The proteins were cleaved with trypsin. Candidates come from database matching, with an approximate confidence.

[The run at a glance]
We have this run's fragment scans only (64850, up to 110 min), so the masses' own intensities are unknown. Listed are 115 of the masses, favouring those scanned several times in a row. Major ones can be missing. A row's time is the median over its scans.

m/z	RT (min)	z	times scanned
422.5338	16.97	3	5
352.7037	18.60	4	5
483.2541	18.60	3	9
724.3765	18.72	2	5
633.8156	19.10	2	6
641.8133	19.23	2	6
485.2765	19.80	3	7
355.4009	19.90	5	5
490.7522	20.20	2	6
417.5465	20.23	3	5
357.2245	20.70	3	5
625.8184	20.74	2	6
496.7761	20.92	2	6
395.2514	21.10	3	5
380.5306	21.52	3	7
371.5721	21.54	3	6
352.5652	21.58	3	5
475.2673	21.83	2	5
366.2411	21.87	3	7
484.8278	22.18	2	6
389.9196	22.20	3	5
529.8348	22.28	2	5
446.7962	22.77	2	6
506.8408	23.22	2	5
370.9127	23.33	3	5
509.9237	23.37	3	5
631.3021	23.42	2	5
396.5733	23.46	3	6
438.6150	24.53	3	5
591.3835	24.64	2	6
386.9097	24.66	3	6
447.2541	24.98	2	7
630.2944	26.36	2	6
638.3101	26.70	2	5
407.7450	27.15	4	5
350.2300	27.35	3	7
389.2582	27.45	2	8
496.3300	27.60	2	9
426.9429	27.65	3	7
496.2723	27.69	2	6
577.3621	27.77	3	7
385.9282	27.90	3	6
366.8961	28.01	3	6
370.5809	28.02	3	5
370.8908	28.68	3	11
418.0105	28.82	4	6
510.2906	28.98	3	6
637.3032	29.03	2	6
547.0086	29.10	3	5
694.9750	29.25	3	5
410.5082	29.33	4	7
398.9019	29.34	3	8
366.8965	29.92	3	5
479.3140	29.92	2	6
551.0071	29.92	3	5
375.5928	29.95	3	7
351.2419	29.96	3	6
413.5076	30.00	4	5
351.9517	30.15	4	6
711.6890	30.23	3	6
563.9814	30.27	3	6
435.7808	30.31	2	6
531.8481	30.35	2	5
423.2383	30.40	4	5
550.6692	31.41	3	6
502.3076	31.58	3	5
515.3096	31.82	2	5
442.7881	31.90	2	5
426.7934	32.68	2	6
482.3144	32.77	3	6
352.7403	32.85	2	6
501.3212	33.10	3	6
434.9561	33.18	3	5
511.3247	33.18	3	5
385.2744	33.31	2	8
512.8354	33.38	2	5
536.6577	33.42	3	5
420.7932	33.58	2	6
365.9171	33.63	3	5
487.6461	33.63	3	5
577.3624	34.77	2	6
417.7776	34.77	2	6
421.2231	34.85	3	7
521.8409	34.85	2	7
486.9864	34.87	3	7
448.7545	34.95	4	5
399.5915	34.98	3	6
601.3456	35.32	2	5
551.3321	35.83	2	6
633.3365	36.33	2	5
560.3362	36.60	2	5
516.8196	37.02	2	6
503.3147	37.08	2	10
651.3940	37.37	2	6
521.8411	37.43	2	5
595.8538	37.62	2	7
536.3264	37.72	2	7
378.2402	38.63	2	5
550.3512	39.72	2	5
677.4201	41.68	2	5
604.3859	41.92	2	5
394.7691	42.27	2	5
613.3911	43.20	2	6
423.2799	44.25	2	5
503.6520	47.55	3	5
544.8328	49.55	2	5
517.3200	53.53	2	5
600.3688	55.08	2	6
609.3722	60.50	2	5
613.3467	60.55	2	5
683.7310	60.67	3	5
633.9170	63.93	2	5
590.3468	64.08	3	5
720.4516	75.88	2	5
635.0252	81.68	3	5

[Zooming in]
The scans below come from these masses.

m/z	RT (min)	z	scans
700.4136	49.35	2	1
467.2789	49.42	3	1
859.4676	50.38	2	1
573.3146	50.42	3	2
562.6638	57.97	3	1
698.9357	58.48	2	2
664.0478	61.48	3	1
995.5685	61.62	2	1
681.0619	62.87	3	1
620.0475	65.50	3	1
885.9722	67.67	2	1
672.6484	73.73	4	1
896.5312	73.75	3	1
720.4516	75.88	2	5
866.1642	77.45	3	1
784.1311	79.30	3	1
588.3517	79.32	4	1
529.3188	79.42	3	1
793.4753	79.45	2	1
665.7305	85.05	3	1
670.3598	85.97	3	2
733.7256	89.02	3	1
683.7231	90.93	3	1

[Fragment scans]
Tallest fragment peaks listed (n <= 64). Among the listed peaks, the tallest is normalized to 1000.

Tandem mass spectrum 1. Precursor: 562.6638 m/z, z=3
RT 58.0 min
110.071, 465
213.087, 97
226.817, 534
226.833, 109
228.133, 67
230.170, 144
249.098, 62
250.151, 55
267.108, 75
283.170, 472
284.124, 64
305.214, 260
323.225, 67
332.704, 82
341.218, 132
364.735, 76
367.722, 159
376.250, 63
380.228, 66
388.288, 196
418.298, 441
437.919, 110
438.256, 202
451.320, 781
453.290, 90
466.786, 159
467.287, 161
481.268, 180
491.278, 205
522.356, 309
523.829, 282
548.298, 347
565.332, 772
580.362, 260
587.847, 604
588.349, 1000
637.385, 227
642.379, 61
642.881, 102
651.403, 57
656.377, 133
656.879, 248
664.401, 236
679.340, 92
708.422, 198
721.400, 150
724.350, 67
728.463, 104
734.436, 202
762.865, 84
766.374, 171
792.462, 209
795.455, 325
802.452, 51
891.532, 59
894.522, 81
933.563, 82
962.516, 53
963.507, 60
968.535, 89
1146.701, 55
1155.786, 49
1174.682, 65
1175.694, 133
Proposed peptide: [+304.2071]-LM[+15.9949]VQVSGAEK[+304.2071], probability 0.99
Peaks accounted for:
451.320 → y_1
565.332 → b_2
418.298 → b_1
795.455 → y_5
305.214 → tag ion
580.362 → y_2
664.401 → b_3
792.462 → b_4
708.422 → y_4
728.463 → b_4-CH4SO
894.522 → y_6
891.532 → b_5
651.403 → y_3

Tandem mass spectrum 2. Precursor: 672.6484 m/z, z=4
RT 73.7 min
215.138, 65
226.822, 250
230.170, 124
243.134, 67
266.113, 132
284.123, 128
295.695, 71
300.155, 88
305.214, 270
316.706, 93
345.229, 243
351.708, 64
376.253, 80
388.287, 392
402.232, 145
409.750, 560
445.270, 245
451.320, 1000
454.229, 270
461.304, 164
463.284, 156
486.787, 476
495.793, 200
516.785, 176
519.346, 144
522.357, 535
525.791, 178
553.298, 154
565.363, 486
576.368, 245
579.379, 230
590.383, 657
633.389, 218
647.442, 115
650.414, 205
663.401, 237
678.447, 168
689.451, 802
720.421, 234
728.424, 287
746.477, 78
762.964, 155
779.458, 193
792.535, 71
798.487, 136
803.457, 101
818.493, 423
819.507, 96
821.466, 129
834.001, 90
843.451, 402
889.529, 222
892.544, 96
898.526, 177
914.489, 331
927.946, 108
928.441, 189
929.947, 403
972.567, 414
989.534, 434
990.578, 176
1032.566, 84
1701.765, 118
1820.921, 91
Proposed peptide: [+304.2071]-ASLSGTQTIK[+304.2071]AELEQAK[+304.2071], probability 0.99
Peaks accounted for:
451.320 → y_1
522.357 → y_2
305.214 → tag ion
445.270 → b_2-H2O
576.368 → b_3
663.401 → b_4
720.421 → b_5
889.529 → b_12-H2O++
633.389 → y_3-NH3
650.414 → y_3
779.458 → y_4
898.526 → b_12++
463.284 → b_2
762.964 → y_8++
798.487 → b_10++
821.466 → b_6
647.442 → TIK[+304.2071] internal
803.457 → b_6-H2O
819.507 → y_9++
892.544 → y_5
834.001 → b_11++
1032.566 → b_8-H2O
376.253 → b_1
746.477 → IK[+304.2071]AE internal
Likely interfering peptide: [+304.2071]-TIAVEATLADYNK[+304.2071], 3+, precursor 673.05. Ions: b_2 519.346, y_2 565.363, b_3 590.383, b_4 689.451, y_3 728.424, b_5 818.493, y_4 843.451, y_5 914.489, b_7 990.578

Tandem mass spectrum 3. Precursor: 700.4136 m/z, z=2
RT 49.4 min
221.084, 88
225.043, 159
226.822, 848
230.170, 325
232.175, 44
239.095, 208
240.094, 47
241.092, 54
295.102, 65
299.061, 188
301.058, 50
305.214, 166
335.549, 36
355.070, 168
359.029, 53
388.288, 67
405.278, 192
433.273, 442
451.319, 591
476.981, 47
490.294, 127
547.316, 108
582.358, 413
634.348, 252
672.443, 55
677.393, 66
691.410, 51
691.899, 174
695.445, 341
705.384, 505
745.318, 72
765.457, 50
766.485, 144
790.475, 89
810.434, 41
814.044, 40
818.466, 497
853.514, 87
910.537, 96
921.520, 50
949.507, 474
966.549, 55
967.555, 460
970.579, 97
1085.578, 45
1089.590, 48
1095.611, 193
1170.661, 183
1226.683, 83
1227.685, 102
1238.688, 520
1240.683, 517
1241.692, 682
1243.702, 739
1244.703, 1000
Proposed peptide: [+304.2071]-QGGSALMK[+304.2071], probability 0.99
Peaks accounted for:
451.319 → y_1
705.384 → b_5
818.466 → b_6
949.507 → b_7
967.555 → y_7
433.273 → b_1
582.358 → y_2
695.445 → y_3
634.348 → b_4
405.278 → a_1
691.899 → p-NH3++
305.214 → tag ion
766.485 → y_4
490.294 → b_2
547.316 → b_3
910.537 → y_6
790.475 → a_6
853.514 → y_5
677.393 → a_5
691.410 → p-H2O++
921.520 → a_7

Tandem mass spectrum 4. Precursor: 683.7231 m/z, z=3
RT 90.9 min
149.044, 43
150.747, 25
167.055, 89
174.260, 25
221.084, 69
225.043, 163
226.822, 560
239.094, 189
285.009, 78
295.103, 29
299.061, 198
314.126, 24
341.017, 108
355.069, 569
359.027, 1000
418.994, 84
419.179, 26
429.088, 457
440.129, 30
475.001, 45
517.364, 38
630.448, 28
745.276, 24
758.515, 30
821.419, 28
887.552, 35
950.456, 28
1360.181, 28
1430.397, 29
Proposed peptide: [+304.2071]-IVIQEVLEASDIPYR, probability 0.90
Peaks accounted for:
517.364 → b_2
887.552 → b_5
758.515 → b_4
630.448 → b_3
821.419 → y_7
950.456 → y_8

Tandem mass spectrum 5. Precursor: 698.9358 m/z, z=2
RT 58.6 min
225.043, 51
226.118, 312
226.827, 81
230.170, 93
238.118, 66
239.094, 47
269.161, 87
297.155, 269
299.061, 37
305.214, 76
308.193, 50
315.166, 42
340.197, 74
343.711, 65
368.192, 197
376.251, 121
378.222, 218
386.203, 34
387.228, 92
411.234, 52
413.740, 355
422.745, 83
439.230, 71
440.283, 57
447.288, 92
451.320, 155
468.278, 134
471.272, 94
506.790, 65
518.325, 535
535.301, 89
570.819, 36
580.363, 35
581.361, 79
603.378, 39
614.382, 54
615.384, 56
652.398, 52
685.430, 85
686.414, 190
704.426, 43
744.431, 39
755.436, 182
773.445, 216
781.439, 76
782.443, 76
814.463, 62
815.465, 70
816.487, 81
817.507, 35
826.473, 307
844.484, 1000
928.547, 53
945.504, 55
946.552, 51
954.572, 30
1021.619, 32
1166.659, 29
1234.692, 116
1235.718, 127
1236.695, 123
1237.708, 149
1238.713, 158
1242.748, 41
Proposed peptide: [+304.2071]-ALNTLEK[+304.2071], probability 0.90
Peaks accounted for:
686.414 → b_4-H2O
451.320 → y_1
376.251 → b_1
305.214 → tag ion
928.547 → b_6-H2O
946.552 → b_6
704.426 → b_4
603.378 → b_3
817.507 → b_5
580.363 → y_2
1021.619 → y_6

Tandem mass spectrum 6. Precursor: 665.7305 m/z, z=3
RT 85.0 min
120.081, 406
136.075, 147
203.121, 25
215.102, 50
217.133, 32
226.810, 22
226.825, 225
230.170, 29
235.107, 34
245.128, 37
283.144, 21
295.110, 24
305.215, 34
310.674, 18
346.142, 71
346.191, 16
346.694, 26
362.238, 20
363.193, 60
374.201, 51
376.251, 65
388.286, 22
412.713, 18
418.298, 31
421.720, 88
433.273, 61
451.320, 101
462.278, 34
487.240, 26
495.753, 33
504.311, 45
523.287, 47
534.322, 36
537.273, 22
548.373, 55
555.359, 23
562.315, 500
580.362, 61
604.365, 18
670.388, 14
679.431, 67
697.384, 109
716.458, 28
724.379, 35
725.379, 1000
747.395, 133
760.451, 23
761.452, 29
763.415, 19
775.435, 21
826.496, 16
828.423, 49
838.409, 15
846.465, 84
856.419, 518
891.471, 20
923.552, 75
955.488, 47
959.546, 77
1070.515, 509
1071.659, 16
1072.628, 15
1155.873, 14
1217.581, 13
Proposed peptide: [+304.2071]-AQQDVLLPFVEK[+304.2071], probability 0.99
Peaks accounted for:
120.081 → imm(F)
747.395 → b_4
451.320 → y_1
846.465 → b_5
959.546 → b_6
923.552 → y_5
679.431 → y_3
376.251 → b_1
580.362 → y_2
504.311 → b_2
305.215 → tag ion
462.278 → y_5++
826.496 → y_4
1072.628 → b_7

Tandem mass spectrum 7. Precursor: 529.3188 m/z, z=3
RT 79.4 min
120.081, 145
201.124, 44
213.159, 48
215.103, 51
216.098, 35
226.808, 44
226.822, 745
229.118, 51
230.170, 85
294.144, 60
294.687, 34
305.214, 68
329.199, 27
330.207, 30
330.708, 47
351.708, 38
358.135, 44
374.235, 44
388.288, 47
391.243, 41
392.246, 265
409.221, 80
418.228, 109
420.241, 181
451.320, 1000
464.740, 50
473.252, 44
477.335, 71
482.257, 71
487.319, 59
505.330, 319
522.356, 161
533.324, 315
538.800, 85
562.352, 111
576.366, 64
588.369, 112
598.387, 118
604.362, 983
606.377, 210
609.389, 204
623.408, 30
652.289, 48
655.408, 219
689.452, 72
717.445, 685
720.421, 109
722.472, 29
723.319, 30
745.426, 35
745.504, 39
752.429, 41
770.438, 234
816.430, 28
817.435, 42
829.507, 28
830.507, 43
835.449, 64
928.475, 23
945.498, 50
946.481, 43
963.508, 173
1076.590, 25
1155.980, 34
Proposed peptide: [+304.2071]-DIALVDGFK[+304.2071], probability 0.99
Peaks accounted for:
451.320 → y_1
604.362 → b_3
717.445 → b_4
505.330 → a_2
533.324 → b_2
392.246 → a_1
770.438 → y_4
655.408 → y_3
420.241 → b_1
120.081 → imm(F)
598.387 → y_2
689.452 → a_4
305.214 → tag ion
576.366 → a_3
215.103 → VD internal
213.159 → LV internal
752.429 → y_4-H2O

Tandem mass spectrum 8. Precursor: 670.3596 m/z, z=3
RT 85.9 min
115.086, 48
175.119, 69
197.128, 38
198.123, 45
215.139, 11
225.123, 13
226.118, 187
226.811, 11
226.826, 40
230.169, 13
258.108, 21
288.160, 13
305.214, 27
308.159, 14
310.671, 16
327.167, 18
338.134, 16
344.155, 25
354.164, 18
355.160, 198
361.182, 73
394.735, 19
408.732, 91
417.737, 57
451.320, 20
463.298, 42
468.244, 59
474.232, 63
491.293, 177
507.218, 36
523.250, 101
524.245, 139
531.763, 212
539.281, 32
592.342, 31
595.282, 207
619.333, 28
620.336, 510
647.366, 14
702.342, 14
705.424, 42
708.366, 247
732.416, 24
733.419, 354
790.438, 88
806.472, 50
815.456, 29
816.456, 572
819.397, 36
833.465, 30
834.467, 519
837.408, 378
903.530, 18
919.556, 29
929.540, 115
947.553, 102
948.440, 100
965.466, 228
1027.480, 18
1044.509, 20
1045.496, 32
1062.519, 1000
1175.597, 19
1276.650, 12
Proposed peptide: [+304.2071]-WELTIPQELAYGER, probability 0.99
Peaks accounted for:
1062.519 → y_9
816.456 → b_4-H2O
834.467 → b_4
620.336 → b_2
837.408 → y_7
733.419 → b_3
708.366 → y_6
965.466 → y_8
531.763 → y_9++
595.282 → y_5
355.160 → PQE internal
226.118 → PQ internal
491.293 → b_1
524.245 → y_4
929.540 → b_5-H2O
947.553 → b_5
523.250 → y_9-NH3++
948.440 → y_8-NH3
361.182 → y_3
175.119 → y_1
474.232 → y_8-H2O++
468.244 → IPQE internal
806.472 → a_4
198.123 → PQ-CO internal
463.298 → a_1
705.424 → a_3
197.128 → LT-H2O internal
507.218 → y_4-NH3
819.397 → y_7-H2O
539.281 → PQELA internal
1045.496 → y_9-NH3
592.342 → a_2
919.556 → a_5
305.214 → tag ion
344.155 → y_3-NH3
258.108 → QE internal
1044.509 → y_9-H2O
1175.597 → y_10
702.342 → PQELAY internal
1276.650 → y_11
215.139 → LT internal

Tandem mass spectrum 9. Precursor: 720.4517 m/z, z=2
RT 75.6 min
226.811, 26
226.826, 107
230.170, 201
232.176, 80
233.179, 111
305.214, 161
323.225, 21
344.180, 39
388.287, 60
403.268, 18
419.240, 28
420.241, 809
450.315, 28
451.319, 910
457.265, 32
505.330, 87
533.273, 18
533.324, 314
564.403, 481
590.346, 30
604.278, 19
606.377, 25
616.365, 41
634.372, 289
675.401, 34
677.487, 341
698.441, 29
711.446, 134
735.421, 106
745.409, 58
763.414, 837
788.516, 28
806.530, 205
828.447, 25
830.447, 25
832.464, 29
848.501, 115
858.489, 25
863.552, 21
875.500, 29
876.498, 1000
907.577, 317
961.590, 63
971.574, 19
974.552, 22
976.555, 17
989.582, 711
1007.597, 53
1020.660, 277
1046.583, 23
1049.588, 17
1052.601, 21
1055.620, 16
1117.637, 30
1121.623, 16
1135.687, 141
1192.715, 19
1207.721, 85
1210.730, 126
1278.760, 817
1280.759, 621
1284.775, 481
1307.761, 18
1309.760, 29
Proposed peptide: [+304.2071]-DITELIK[+304.2071], probability 0.99
Peaks accounted for:
876.498 → b_5
451.319 → y_1
763.414 → b_4
420.241 → b_1
989.582 → b_6
564.403 → y_2
677.487 → y_3
907.577 → y_5
533.324 → b_2
634.372 → b_3
1020.660 → y_6
806.530 → y_4
305.214 → tag ion
711.446 → p-H2O++
848.501 → a_5
735.421 → a_4
505.330 → a_2
961.590 → a_6
745.409 → b_4-H2O
616.365 → b_3-H2O
344.180 → ITE internal
457.265 → ITEL internal
788.516 → y_4-H2O
606.377 → a_3
858.489 → b_5-H2O
971.574 → b_6-H2O

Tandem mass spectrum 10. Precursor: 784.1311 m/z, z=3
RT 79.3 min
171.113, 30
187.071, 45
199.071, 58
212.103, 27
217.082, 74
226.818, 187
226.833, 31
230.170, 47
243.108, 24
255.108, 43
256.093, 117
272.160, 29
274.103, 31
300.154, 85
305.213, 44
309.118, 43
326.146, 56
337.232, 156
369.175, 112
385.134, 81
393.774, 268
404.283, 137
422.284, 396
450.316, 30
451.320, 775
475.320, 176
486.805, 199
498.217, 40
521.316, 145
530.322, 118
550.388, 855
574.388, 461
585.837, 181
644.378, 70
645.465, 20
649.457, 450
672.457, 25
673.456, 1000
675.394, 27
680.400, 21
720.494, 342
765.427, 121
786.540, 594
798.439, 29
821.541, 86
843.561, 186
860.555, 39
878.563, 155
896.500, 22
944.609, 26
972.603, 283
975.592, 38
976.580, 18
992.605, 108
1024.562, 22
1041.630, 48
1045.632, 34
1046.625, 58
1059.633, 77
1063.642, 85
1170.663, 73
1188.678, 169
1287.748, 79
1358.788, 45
Proposed peptide: [+304.2071]-VAVVLGESEVANGTAVVK[+304.2071], probability 0.99
Peaks accounted for:
673.456 → b_4
550.388 → y_2
451.320 → y_1
786.540 → b_5
574.388 → b_3
649.457 → y_3
720.494 → y_4
972.603 → b_7
843.561 → b_6
475.320 → b_2
1188.678 → b_9
878.563 → y_6
404.283 → b_1
256.093 → GES-H2O internal
992.605 → y_7
821.541 → y_5
300.154 → LGE internal
1063.642 → y_8
1287.748 → b_10
1059.633 → b_8
217.082 → ES internal
1170.663 → b_9-H2O
1046.625 → y_8-NH3
199.071 → ES-H2O internal
1041.630 → b_8-H2O
187.071 → GE internal
1358.788 → b_11
305.213 → tag ion
860.555 → y_6-H2O
1045.632 → y_8-H2O
274.103 → GES internal
171.113 → AV internal
272.160 → TAV internal
944.609 → a_7
243.108 → ANG internal
645.465 → a_4

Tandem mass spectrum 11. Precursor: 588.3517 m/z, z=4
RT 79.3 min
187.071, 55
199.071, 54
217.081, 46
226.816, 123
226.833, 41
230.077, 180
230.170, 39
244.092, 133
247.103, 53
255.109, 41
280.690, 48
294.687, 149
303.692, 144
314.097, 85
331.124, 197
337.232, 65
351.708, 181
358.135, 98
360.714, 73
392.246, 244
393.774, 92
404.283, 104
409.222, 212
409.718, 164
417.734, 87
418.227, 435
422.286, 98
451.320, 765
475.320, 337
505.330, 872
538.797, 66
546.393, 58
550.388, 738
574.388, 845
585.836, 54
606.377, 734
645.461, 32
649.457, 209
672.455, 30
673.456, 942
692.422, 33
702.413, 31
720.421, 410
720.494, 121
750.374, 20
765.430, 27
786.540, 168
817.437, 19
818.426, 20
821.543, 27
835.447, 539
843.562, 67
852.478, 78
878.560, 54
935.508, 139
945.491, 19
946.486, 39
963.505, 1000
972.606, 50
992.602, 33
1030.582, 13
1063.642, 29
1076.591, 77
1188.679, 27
Same neutral mass as scan 10, in a different charge state and at about the same time. The peaks in common include that scan's y_1, y_2, y_3, y_4, y_5, y_6, y_7 and y_8.
Proposed peptide: [+304.2071]-VAVVLGESEVANGTAVVK[+304.2071], probability 0.99
Peaks accounted for:
673.456 → b_4
574.388 → b_3
451.320 → y_1
550.388 → y_2
475.320 → b_2
649.457 → y_3
786.540 → b_5
720.494 → y_4
404.283 → b_1
843.562 → b_6
546.393 → a_3
878.560 → y_6
972.606 → b_7
992.602 → y_7
645.461 → a_4
1063.642 → y_8
821.543 → y_5
1188.679 → b_9

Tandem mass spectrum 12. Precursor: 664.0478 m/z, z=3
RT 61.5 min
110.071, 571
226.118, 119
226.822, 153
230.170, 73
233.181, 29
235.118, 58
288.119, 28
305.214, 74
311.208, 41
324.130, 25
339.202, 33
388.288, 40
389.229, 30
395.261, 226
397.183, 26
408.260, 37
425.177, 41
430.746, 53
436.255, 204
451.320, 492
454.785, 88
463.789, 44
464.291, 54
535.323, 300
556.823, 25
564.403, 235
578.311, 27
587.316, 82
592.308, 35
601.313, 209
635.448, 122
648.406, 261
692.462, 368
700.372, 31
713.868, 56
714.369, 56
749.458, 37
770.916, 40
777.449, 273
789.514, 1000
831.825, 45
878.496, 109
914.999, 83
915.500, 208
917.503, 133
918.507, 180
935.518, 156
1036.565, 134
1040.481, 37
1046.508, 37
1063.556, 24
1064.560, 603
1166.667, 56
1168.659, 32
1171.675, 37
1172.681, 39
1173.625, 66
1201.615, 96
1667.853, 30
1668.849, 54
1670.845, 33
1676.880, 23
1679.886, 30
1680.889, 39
Proposed peptide: [+304.2071]-MVLETGEHPGALK[+304.2071], probability 0.99
Peaks accounted for:
789.514 → y_5
1064.560 → b_7
110.071 → imm(H)
451.320 → y_1
692.462 → y_4
535.323 → b_2
777.449 → b_4
648.406 → b_3
564.403 → y_2
395.261 → y_5++
601.313 → b_8++
436.255 → b_1
935.518 → b_6
1036.565 → a_7
917.503 → b_6-H2O
226.118 → PGA internal
878.496 → b_5
1201.615 → b_8
305.214 → tag ion
1173.625 → a_8
235.118 → HP internal
714.369 → b_11++ 13C
713.868 → b_11++
463.789 → y_6++
425.177 → TGEH internal
749.458 → a_4
408.260 → a_1
592.308 → b_8-H2O++
339.202 → PGAL internal
288.119 → ETG internal
556.823 → y_8++
324.130 → GEH internal

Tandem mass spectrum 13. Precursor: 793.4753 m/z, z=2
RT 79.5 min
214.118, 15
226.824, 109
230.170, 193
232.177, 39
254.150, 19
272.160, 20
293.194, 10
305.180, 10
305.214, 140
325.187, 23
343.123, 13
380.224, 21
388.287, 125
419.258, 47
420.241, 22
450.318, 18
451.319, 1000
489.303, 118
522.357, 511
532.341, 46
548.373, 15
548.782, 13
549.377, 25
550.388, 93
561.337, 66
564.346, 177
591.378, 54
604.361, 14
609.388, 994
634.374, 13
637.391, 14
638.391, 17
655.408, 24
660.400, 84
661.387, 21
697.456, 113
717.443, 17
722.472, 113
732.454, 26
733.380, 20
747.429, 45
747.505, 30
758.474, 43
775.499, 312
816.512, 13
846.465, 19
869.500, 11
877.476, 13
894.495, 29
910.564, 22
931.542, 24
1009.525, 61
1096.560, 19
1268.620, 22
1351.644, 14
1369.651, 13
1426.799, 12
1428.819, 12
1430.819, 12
The same neutral mass as scan 7, in a different charge state and at about the same time. Recurring here: that scan's b_1, b_3, b_4, y_1 and y_3.
Proposed peptide: [+304.2071]-DIALVDGFK[+304.2071], probability 0.99
Peaks accounted for:
451.319 → y_1
305.214 → tag ion
931.542 → b_6
655.408 → y_3
420.241 → b_1
717.443 → b_4
604.361 → b_3
816.512 → b_5
869.500 → y_5

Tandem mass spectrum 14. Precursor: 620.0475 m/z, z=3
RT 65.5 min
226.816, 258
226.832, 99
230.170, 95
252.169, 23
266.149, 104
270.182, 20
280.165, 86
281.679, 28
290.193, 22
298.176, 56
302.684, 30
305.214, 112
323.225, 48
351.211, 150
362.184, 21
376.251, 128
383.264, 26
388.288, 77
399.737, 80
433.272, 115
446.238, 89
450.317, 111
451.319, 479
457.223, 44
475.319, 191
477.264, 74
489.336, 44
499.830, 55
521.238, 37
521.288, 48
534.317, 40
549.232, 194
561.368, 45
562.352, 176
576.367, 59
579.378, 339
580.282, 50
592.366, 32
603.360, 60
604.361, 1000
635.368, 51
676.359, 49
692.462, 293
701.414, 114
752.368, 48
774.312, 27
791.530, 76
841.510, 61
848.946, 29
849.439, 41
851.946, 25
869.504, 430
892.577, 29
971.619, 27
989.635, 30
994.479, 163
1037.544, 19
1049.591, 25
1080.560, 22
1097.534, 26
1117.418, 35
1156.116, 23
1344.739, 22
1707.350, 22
Proposed peptide: [+304.2071]-AVEPPAPTVLQK[+304.2071], probability 0.99
Peaks accounted for:
604.361 → b_3
451.319 → y_1
869.504 → b_6
579.378 → y_2
692.462 → y_3
475.319 → b_2
562.352 → y_2-NH3
376.251 → b_1
701.414 → b_4
305.214 → tag ion
266.149 → PPA internal
280.165 → PTV-H2O internal
791.530 → y_4
841.510 → a_6
576.367 → a_3
298.176 → PTV internal
561.368 → y_2-H2O
989.635 → y_6
892.577 → y_5
281.679 → y_2-NH3++
971.619 → y_6-H2O
1049.591 → b_8-H2O
290.193 → y_2++

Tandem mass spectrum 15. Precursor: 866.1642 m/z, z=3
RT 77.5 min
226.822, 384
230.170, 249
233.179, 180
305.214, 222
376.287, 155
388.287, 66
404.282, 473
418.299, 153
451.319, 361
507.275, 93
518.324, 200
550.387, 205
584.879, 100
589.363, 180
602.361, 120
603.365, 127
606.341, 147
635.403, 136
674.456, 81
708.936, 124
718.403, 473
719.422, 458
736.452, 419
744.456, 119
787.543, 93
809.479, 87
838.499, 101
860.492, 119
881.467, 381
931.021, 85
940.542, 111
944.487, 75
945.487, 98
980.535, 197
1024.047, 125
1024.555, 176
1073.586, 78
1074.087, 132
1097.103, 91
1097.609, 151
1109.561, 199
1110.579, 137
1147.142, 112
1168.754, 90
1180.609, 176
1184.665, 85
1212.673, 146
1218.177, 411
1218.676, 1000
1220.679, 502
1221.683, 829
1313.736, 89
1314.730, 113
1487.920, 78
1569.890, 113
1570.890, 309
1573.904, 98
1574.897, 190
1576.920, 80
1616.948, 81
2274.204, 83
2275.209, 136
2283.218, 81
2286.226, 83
Proposed peptide: [+304.2071]-VNAEYVEAFTK[+304.2071]GEVK[+304.2071], probability 0.99
Peaks accounted for:
404.282 → b_1
718.403 → b_4
719.422 → y_4-NH3
736.452 → y_4
881.467 → b_5
451.319 → y_1
305.214 → tag ion
550.387 → y_2
518.324 → b_2
980.535 → b_6
589.363 → b_3
1180.609 → b_8
1024.555 → b_13++ 13C
376.287 → a_1
1097.609 → y_14++ 13C
635.403 → y_6++
1074.087 → b_14++ 13C
1024.047 → b_13++
708.936 → y_7++
860.492 → p-NH3+++
744.456 → y_8++
584.879 → y_5++
1097.103 → y_14++
1168.754 → y_5
931.021 → b_11++
1616.948 → y_9
1073.586 → b_14++

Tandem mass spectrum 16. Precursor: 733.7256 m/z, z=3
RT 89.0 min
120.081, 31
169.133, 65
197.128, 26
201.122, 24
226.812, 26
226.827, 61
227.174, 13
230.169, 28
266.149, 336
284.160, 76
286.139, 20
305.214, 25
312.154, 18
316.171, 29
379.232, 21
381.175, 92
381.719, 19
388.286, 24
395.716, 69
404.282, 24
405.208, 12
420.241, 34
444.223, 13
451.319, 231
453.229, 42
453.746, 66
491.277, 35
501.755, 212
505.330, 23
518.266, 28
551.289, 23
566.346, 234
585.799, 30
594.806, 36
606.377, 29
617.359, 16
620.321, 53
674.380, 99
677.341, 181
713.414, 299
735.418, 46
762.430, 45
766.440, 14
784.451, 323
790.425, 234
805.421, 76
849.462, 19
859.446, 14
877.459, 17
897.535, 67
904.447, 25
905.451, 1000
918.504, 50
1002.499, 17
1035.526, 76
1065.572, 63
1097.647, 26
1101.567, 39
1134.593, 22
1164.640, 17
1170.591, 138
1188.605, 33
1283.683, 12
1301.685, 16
Proposed peptide: [+304.2071]-VTTENGEVFLMGLVTER, probability 0.90
Peaks accounted for:
674.380 → y_6
1035.526 → b_7
805.421 → y_7
1065.572 → y_9
918.504 → y_8
735.418 → b_4
120.081 → imm(F)
606.377 → b_3
305.214 → tag ion
404.282 → b_1
505.330 → b_2
1134.593 → b_8
849.462 → b_5
1164.640 → y_10
617.359 → y_5
405.208 → y_3

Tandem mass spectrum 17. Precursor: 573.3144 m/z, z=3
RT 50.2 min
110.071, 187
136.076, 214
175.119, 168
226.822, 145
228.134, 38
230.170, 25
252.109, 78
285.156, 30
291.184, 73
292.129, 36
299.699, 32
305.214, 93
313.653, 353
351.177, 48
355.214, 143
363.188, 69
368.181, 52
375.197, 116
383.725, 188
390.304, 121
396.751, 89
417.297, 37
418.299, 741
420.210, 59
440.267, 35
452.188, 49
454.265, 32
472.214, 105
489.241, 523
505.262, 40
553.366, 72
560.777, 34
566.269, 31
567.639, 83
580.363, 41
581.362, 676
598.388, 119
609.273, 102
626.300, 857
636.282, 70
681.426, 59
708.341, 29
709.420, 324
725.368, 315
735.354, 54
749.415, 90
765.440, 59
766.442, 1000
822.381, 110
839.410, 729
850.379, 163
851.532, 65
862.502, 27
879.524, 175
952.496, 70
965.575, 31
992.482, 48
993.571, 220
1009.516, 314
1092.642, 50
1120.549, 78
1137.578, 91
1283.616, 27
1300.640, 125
Proposed peptide: [+304.2071]-LYQGINVHNAER, probability 0.99
Peaks accounted for:
766.442 → b_4
626.300 → y_5
418.299 → b_1
839.410 → y_7
581.362 → b_2
489.241 → y_4
313.653 → y_5++
709.420 → b_3
725.368 → y_6
1009.516 → y_9
993.571 → b_6
136.076 → imm(Y)
110.071 → imm(H)
879.524 → b_5
175.119 → y_1
1300.640 → y_11
390.304 → a_1
375.197 → y_3
822.381 → y_7-NH3
472.214 → y_4-NH3
609.273 → y_5-NH3
305.214 → tag ion
1137.578 → y_10
749.415 → b_4-NH3
567.639 → p-NH3+++
252.109 → HN internal
1120.549 → y_10-NH3
553.366 → a_2
952.496 → y_8
363.188 → y_6++
851.532 → a_5
681.426 → a_3
420.210 → y_7++
1092.642 → b_7
452.188 → HNAE internal
351.177 → NVH internal
992.482 → y_9-NH3
505.262 → y_9++
228.134 → IN internal
292.129 → YQ internal
560.777 → y_10-NH3++
965.575 → a_6
285.156 → GIN internal
708.341 → y_6-NH3
862.502 → b_5-NH3
1283.616 → y_11-NH3

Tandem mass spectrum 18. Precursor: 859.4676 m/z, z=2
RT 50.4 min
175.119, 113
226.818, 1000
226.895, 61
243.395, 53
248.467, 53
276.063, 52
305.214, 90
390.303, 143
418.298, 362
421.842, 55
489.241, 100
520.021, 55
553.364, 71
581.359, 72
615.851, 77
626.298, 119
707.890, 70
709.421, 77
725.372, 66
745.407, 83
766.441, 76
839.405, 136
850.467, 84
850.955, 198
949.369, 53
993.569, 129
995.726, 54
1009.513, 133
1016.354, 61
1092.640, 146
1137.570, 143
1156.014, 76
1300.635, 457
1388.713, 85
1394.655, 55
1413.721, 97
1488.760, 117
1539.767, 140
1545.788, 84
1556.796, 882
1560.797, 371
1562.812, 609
Same neutral mass as scan 17, at another charge and at about the same time. The peaks in common include scan 17's y_1, y_4, y_5, y_6, y_7, y_9, y_10 and y_11.
Proposed peptide: [+304.2071]-LYQGINVHNAER, probability 0.99
Peaks accounted for:
1300.635 → y_11
418.298 → b_1
850.955 → p-NH3++
1092.640 → b_7
1137.570 → y_10
390.303 → a_1
839.405 → y_7
1009.513 → y_9
993.569 → b_6
626.298 → y_5
175.119 → y_1
489.241 → y_4
305.214 → tag ion
850.467 → p-H2O++
709.421 → b_3
766.441 → b_4
581.359 → b_2
553.364 → a_2
707.890 → b_10++
725.372 → y_6

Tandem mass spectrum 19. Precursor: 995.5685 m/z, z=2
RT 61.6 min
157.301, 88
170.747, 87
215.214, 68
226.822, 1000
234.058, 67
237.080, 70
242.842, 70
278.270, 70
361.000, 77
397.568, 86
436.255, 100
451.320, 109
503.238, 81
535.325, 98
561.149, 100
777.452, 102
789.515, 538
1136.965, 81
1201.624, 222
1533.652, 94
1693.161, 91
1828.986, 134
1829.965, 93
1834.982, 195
Same neutral mass as scan 12, at another charge and at about the same time. Recurring here: scan 12's b_1, b_2, b_4, b_8, y_1 and y_5.
Proposed peptide: [+304.2071]-MVLETGEHPGALK[+304.2071], probability 0.90
Peaks accounted for:
789.515 → y_5
1201.624 → b_8
451.320 → y_1
777.452 → b_4
436.255 → b_1
535.325 → b_2

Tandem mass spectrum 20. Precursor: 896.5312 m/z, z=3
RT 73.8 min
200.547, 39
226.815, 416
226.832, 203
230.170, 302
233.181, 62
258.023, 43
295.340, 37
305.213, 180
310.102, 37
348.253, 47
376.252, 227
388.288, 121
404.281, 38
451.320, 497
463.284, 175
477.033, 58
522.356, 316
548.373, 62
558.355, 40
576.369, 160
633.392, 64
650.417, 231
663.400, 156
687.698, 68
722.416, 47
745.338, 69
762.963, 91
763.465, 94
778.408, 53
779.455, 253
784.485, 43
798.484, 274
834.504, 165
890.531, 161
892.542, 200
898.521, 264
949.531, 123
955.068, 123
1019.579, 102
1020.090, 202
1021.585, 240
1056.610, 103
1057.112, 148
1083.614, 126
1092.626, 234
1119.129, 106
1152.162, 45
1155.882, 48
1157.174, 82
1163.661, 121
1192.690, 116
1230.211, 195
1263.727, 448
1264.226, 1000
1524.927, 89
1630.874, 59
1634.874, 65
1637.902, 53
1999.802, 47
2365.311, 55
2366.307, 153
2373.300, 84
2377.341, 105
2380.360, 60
Same neutral mass as scan 2, in a different charge state and at about the same time. Recurring here: scan 2's b_10++, b_12++, y_1, y_2, y_3, y_4, y_5 and y_8++.
Proposed peptide: [+304.2071]-ASLSGTQTIK[+304.2071]AELEQAK[+304.2071], probability 0.99
Peaks accounted for:
451.320 → y_1
522.356 → y_2
798.484 → b_10++
898.521 → b_12++
779.455 → y_4
1021.585 → y_6
1092.626 → y_7
650.417 → y_3
376.252 → b_1
892.542 → y_5
305.213 → tag ion
463.284 → b_2
890.531 → p-H2O+++
576.369 → b_3
663.400 → b_4
1057.112 → y_14++ 13C
1083.614 → b_15++
955.068 → b_13++
949.531 → b_7
1163.661 → b_9
1119.129 → b_16++
1056.610 → y_14++
1019.579 → b_14++
763.465 → y_8++ 13C
762.963 → y_8++
1524.927 → y_8
633.392 → y_3-NH3
548.373 → a_3
348.253 → a_1
558.355 → b_3-H2O

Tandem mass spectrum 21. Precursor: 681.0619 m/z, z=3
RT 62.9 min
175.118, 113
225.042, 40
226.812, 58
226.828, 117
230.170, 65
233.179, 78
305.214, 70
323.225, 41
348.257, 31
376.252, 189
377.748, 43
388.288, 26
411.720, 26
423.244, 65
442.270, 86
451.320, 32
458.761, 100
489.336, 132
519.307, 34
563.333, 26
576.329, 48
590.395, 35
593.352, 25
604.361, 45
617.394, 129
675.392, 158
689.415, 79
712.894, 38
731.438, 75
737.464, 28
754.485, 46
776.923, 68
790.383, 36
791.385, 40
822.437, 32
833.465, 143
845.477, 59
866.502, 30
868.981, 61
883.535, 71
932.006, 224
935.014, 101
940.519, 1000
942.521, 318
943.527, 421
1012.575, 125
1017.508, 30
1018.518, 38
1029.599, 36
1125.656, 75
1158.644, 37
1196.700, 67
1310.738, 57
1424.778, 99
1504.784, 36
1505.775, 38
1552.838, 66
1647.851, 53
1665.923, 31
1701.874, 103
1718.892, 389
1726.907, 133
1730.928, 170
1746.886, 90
Proposed peptide: [+304.2071]-ALQNNAIEEFK[+304.2071]R, probability 0.99
Peaks accounted for:
376.252 → b_1
675.392 → p-NH3+++
833.465 → y_11++
489.336 → b_2
617.394 → b_3
1012.575 → y_5
175.118 → y_1
1424.778 → y_9
442.270 → y_4++
731.438 → b_4
1125.656 → y_6
883.535 → y_4
305.214 → tag ion
776.923 → y_10++
1196.700 → y_7
1552.838 → y_10
845.477 → b_5
1310.738 → y_8
754.485 → y_3
377.748 → y_3++
712.894 → y_9++
1158.644 → b_8
1029.599 → b_7
590.395 → y_2-NH3
348.257 → a_1
1665.923 → y_11
866.502 → y_4-NH3
737.464 → y_3-NH3
563.333 → y_6++
Likely interfering peptide: [+304.2071]-LGEAM[+15.9949]QAVQFGNPAER, 3+, precursor 680.01. Ions: b_3 604.361, y_7 790.383, b_5 822.437, y_9 1017.508

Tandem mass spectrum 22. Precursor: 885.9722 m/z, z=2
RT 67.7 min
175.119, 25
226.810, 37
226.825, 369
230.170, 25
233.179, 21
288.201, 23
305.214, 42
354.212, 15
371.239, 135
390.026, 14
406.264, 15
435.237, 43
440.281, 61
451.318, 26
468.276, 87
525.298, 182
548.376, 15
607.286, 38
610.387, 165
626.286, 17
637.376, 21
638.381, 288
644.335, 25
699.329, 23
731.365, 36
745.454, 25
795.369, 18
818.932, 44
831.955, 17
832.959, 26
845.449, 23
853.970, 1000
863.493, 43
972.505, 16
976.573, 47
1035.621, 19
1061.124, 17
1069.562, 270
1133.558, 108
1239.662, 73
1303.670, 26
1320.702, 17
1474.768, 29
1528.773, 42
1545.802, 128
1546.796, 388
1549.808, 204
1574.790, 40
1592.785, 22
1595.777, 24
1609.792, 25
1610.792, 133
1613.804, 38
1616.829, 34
Proposed peptide: [+304.2071]-YGIPQISTGDM[+15.9949]LR, probability 0.99
Peaks accounted for:
853.970 → p-CH4SO++
638.381 → b_3
1069.562 → y_10-CH4SO
525.298 → b_2
610.387 → a_3
371.239 → y_3-CH4SO
1133.558 → y_10
468.276 → b_1
1239.662 → y_12-CH4SO
440.281 → a_1
976.573 → b_6
863.493 → b_5
435.237 → y_3
305.214 → tag ion
607.286 → y_5
731.365 → y_7-CH4SO
1303.670 → y_12
175.119 → y_1
644.335 → y_6-CH4SO
288.201 → y_2
795.369 → y_7
972.505 → y_9-CH4SO

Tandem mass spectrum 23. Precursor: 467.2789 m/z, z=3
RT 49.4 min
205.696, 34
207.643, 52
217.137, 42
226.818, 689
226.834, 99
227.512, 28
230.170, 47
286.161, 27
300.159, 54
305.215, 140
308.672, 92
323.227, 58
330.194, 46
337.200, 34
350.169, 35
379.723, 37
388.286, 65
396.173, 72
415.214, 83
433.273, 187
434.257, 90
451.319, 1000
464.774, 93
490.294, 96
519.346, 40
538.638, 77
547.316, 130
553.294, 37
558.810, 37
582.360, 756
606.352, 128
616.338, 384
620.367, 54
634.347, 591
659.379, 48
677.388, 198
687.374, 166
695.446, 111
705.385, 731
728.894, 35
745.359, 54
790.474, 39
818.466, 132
Same neutral mass as scan 3, at another charge and at about the same time. Recurring here: that scan's b_2, b_3, b_4, b_5, b_6, y_1, y_2 and y_3.
Proposed peptide: [+304.2071]-QGGSALMK[+304.2071], probability 0.99
Peaks accounted for:
451.319 → y_1
582.360 → y_2
705.385 → b_5
634.347 → b_4
616.338 → b_4-H2O
677.388 → a_5
433.273 → b_1
687.374 → b_5-H2O
305.215 → tag ion
818.466 → b_6
547.316 → b_3
606.352 → a_4
695.446 → y_3
490.294 → b_2
790.474 → a_6

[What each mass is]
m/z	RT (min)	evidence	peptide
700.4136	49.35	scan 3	[+304.2071]-QGGSALMK[+304.2071]
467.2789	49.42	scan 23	[+304.2071]-QGGSALMK[+304.2071]
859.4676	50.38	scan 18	[+304.2071]-LYQGINVHNAER
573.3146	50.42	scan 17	[+304.2071]-LYQGINVHNAER
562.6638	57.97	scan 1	[+304.2071]-LM[+15.9949]VQVSGAEK[+304.2071]
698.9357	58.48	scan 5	[+304.2071]-ALNTLEK[+304.2071]
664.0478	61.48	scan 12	[+304.2071]-MVLETGEHPGALK[+304.2071]
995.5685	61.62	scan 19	[+304.2071]-MVLETGEHPGALK[+304.2071]
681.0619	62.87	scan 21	[+304.2071]-ALQNNAIEEFK[+304.2071]R
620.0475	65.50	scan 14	[+304.2071]-AVEPPAPTVLQK[+304.2071]
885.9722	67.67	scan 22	[+304.2071]-YGIPQISTGDM[+15.9949]LR
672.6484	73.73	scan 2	[+304.2071]-ASLSGTQTIK[+304.2071]AELEQAK[+304.2071]
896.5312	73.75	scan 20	[+304.2071]-ASLSGTQTIK[+304.2071]AELEQAK[+304.2071]
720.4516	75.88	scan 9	[+304.2071]-DITELIK[+304.2071]
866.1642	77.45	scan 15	[+304.2071]-VNAEYVEAFTK[+304.2071]GEVK[+304.2071]
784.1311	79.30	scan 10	[+304.2071]-VAVVLGESEVANGTAVVK[+304.2071]
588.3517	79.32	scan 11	[+304.2071]-VAVVLGESEVANGTAVVK[+304.2071]
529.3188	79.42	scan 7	[+304.2071]-DIALVDGFK[+304.2071]
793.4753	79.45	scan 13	[+304.2071]-DIALVDGFK[+304.2071]
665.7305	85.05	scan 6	[+304.2071]-AQQDVLLPFVEK[+304.2071]
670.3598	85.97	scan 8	[+304.2071]-WELTIPQELAYGER
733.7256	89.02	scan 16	[+304.2071]-VTTENGEVFLMGLVTER
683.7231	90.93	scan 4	[+304.2071]-IVIQEVLEASDIPYR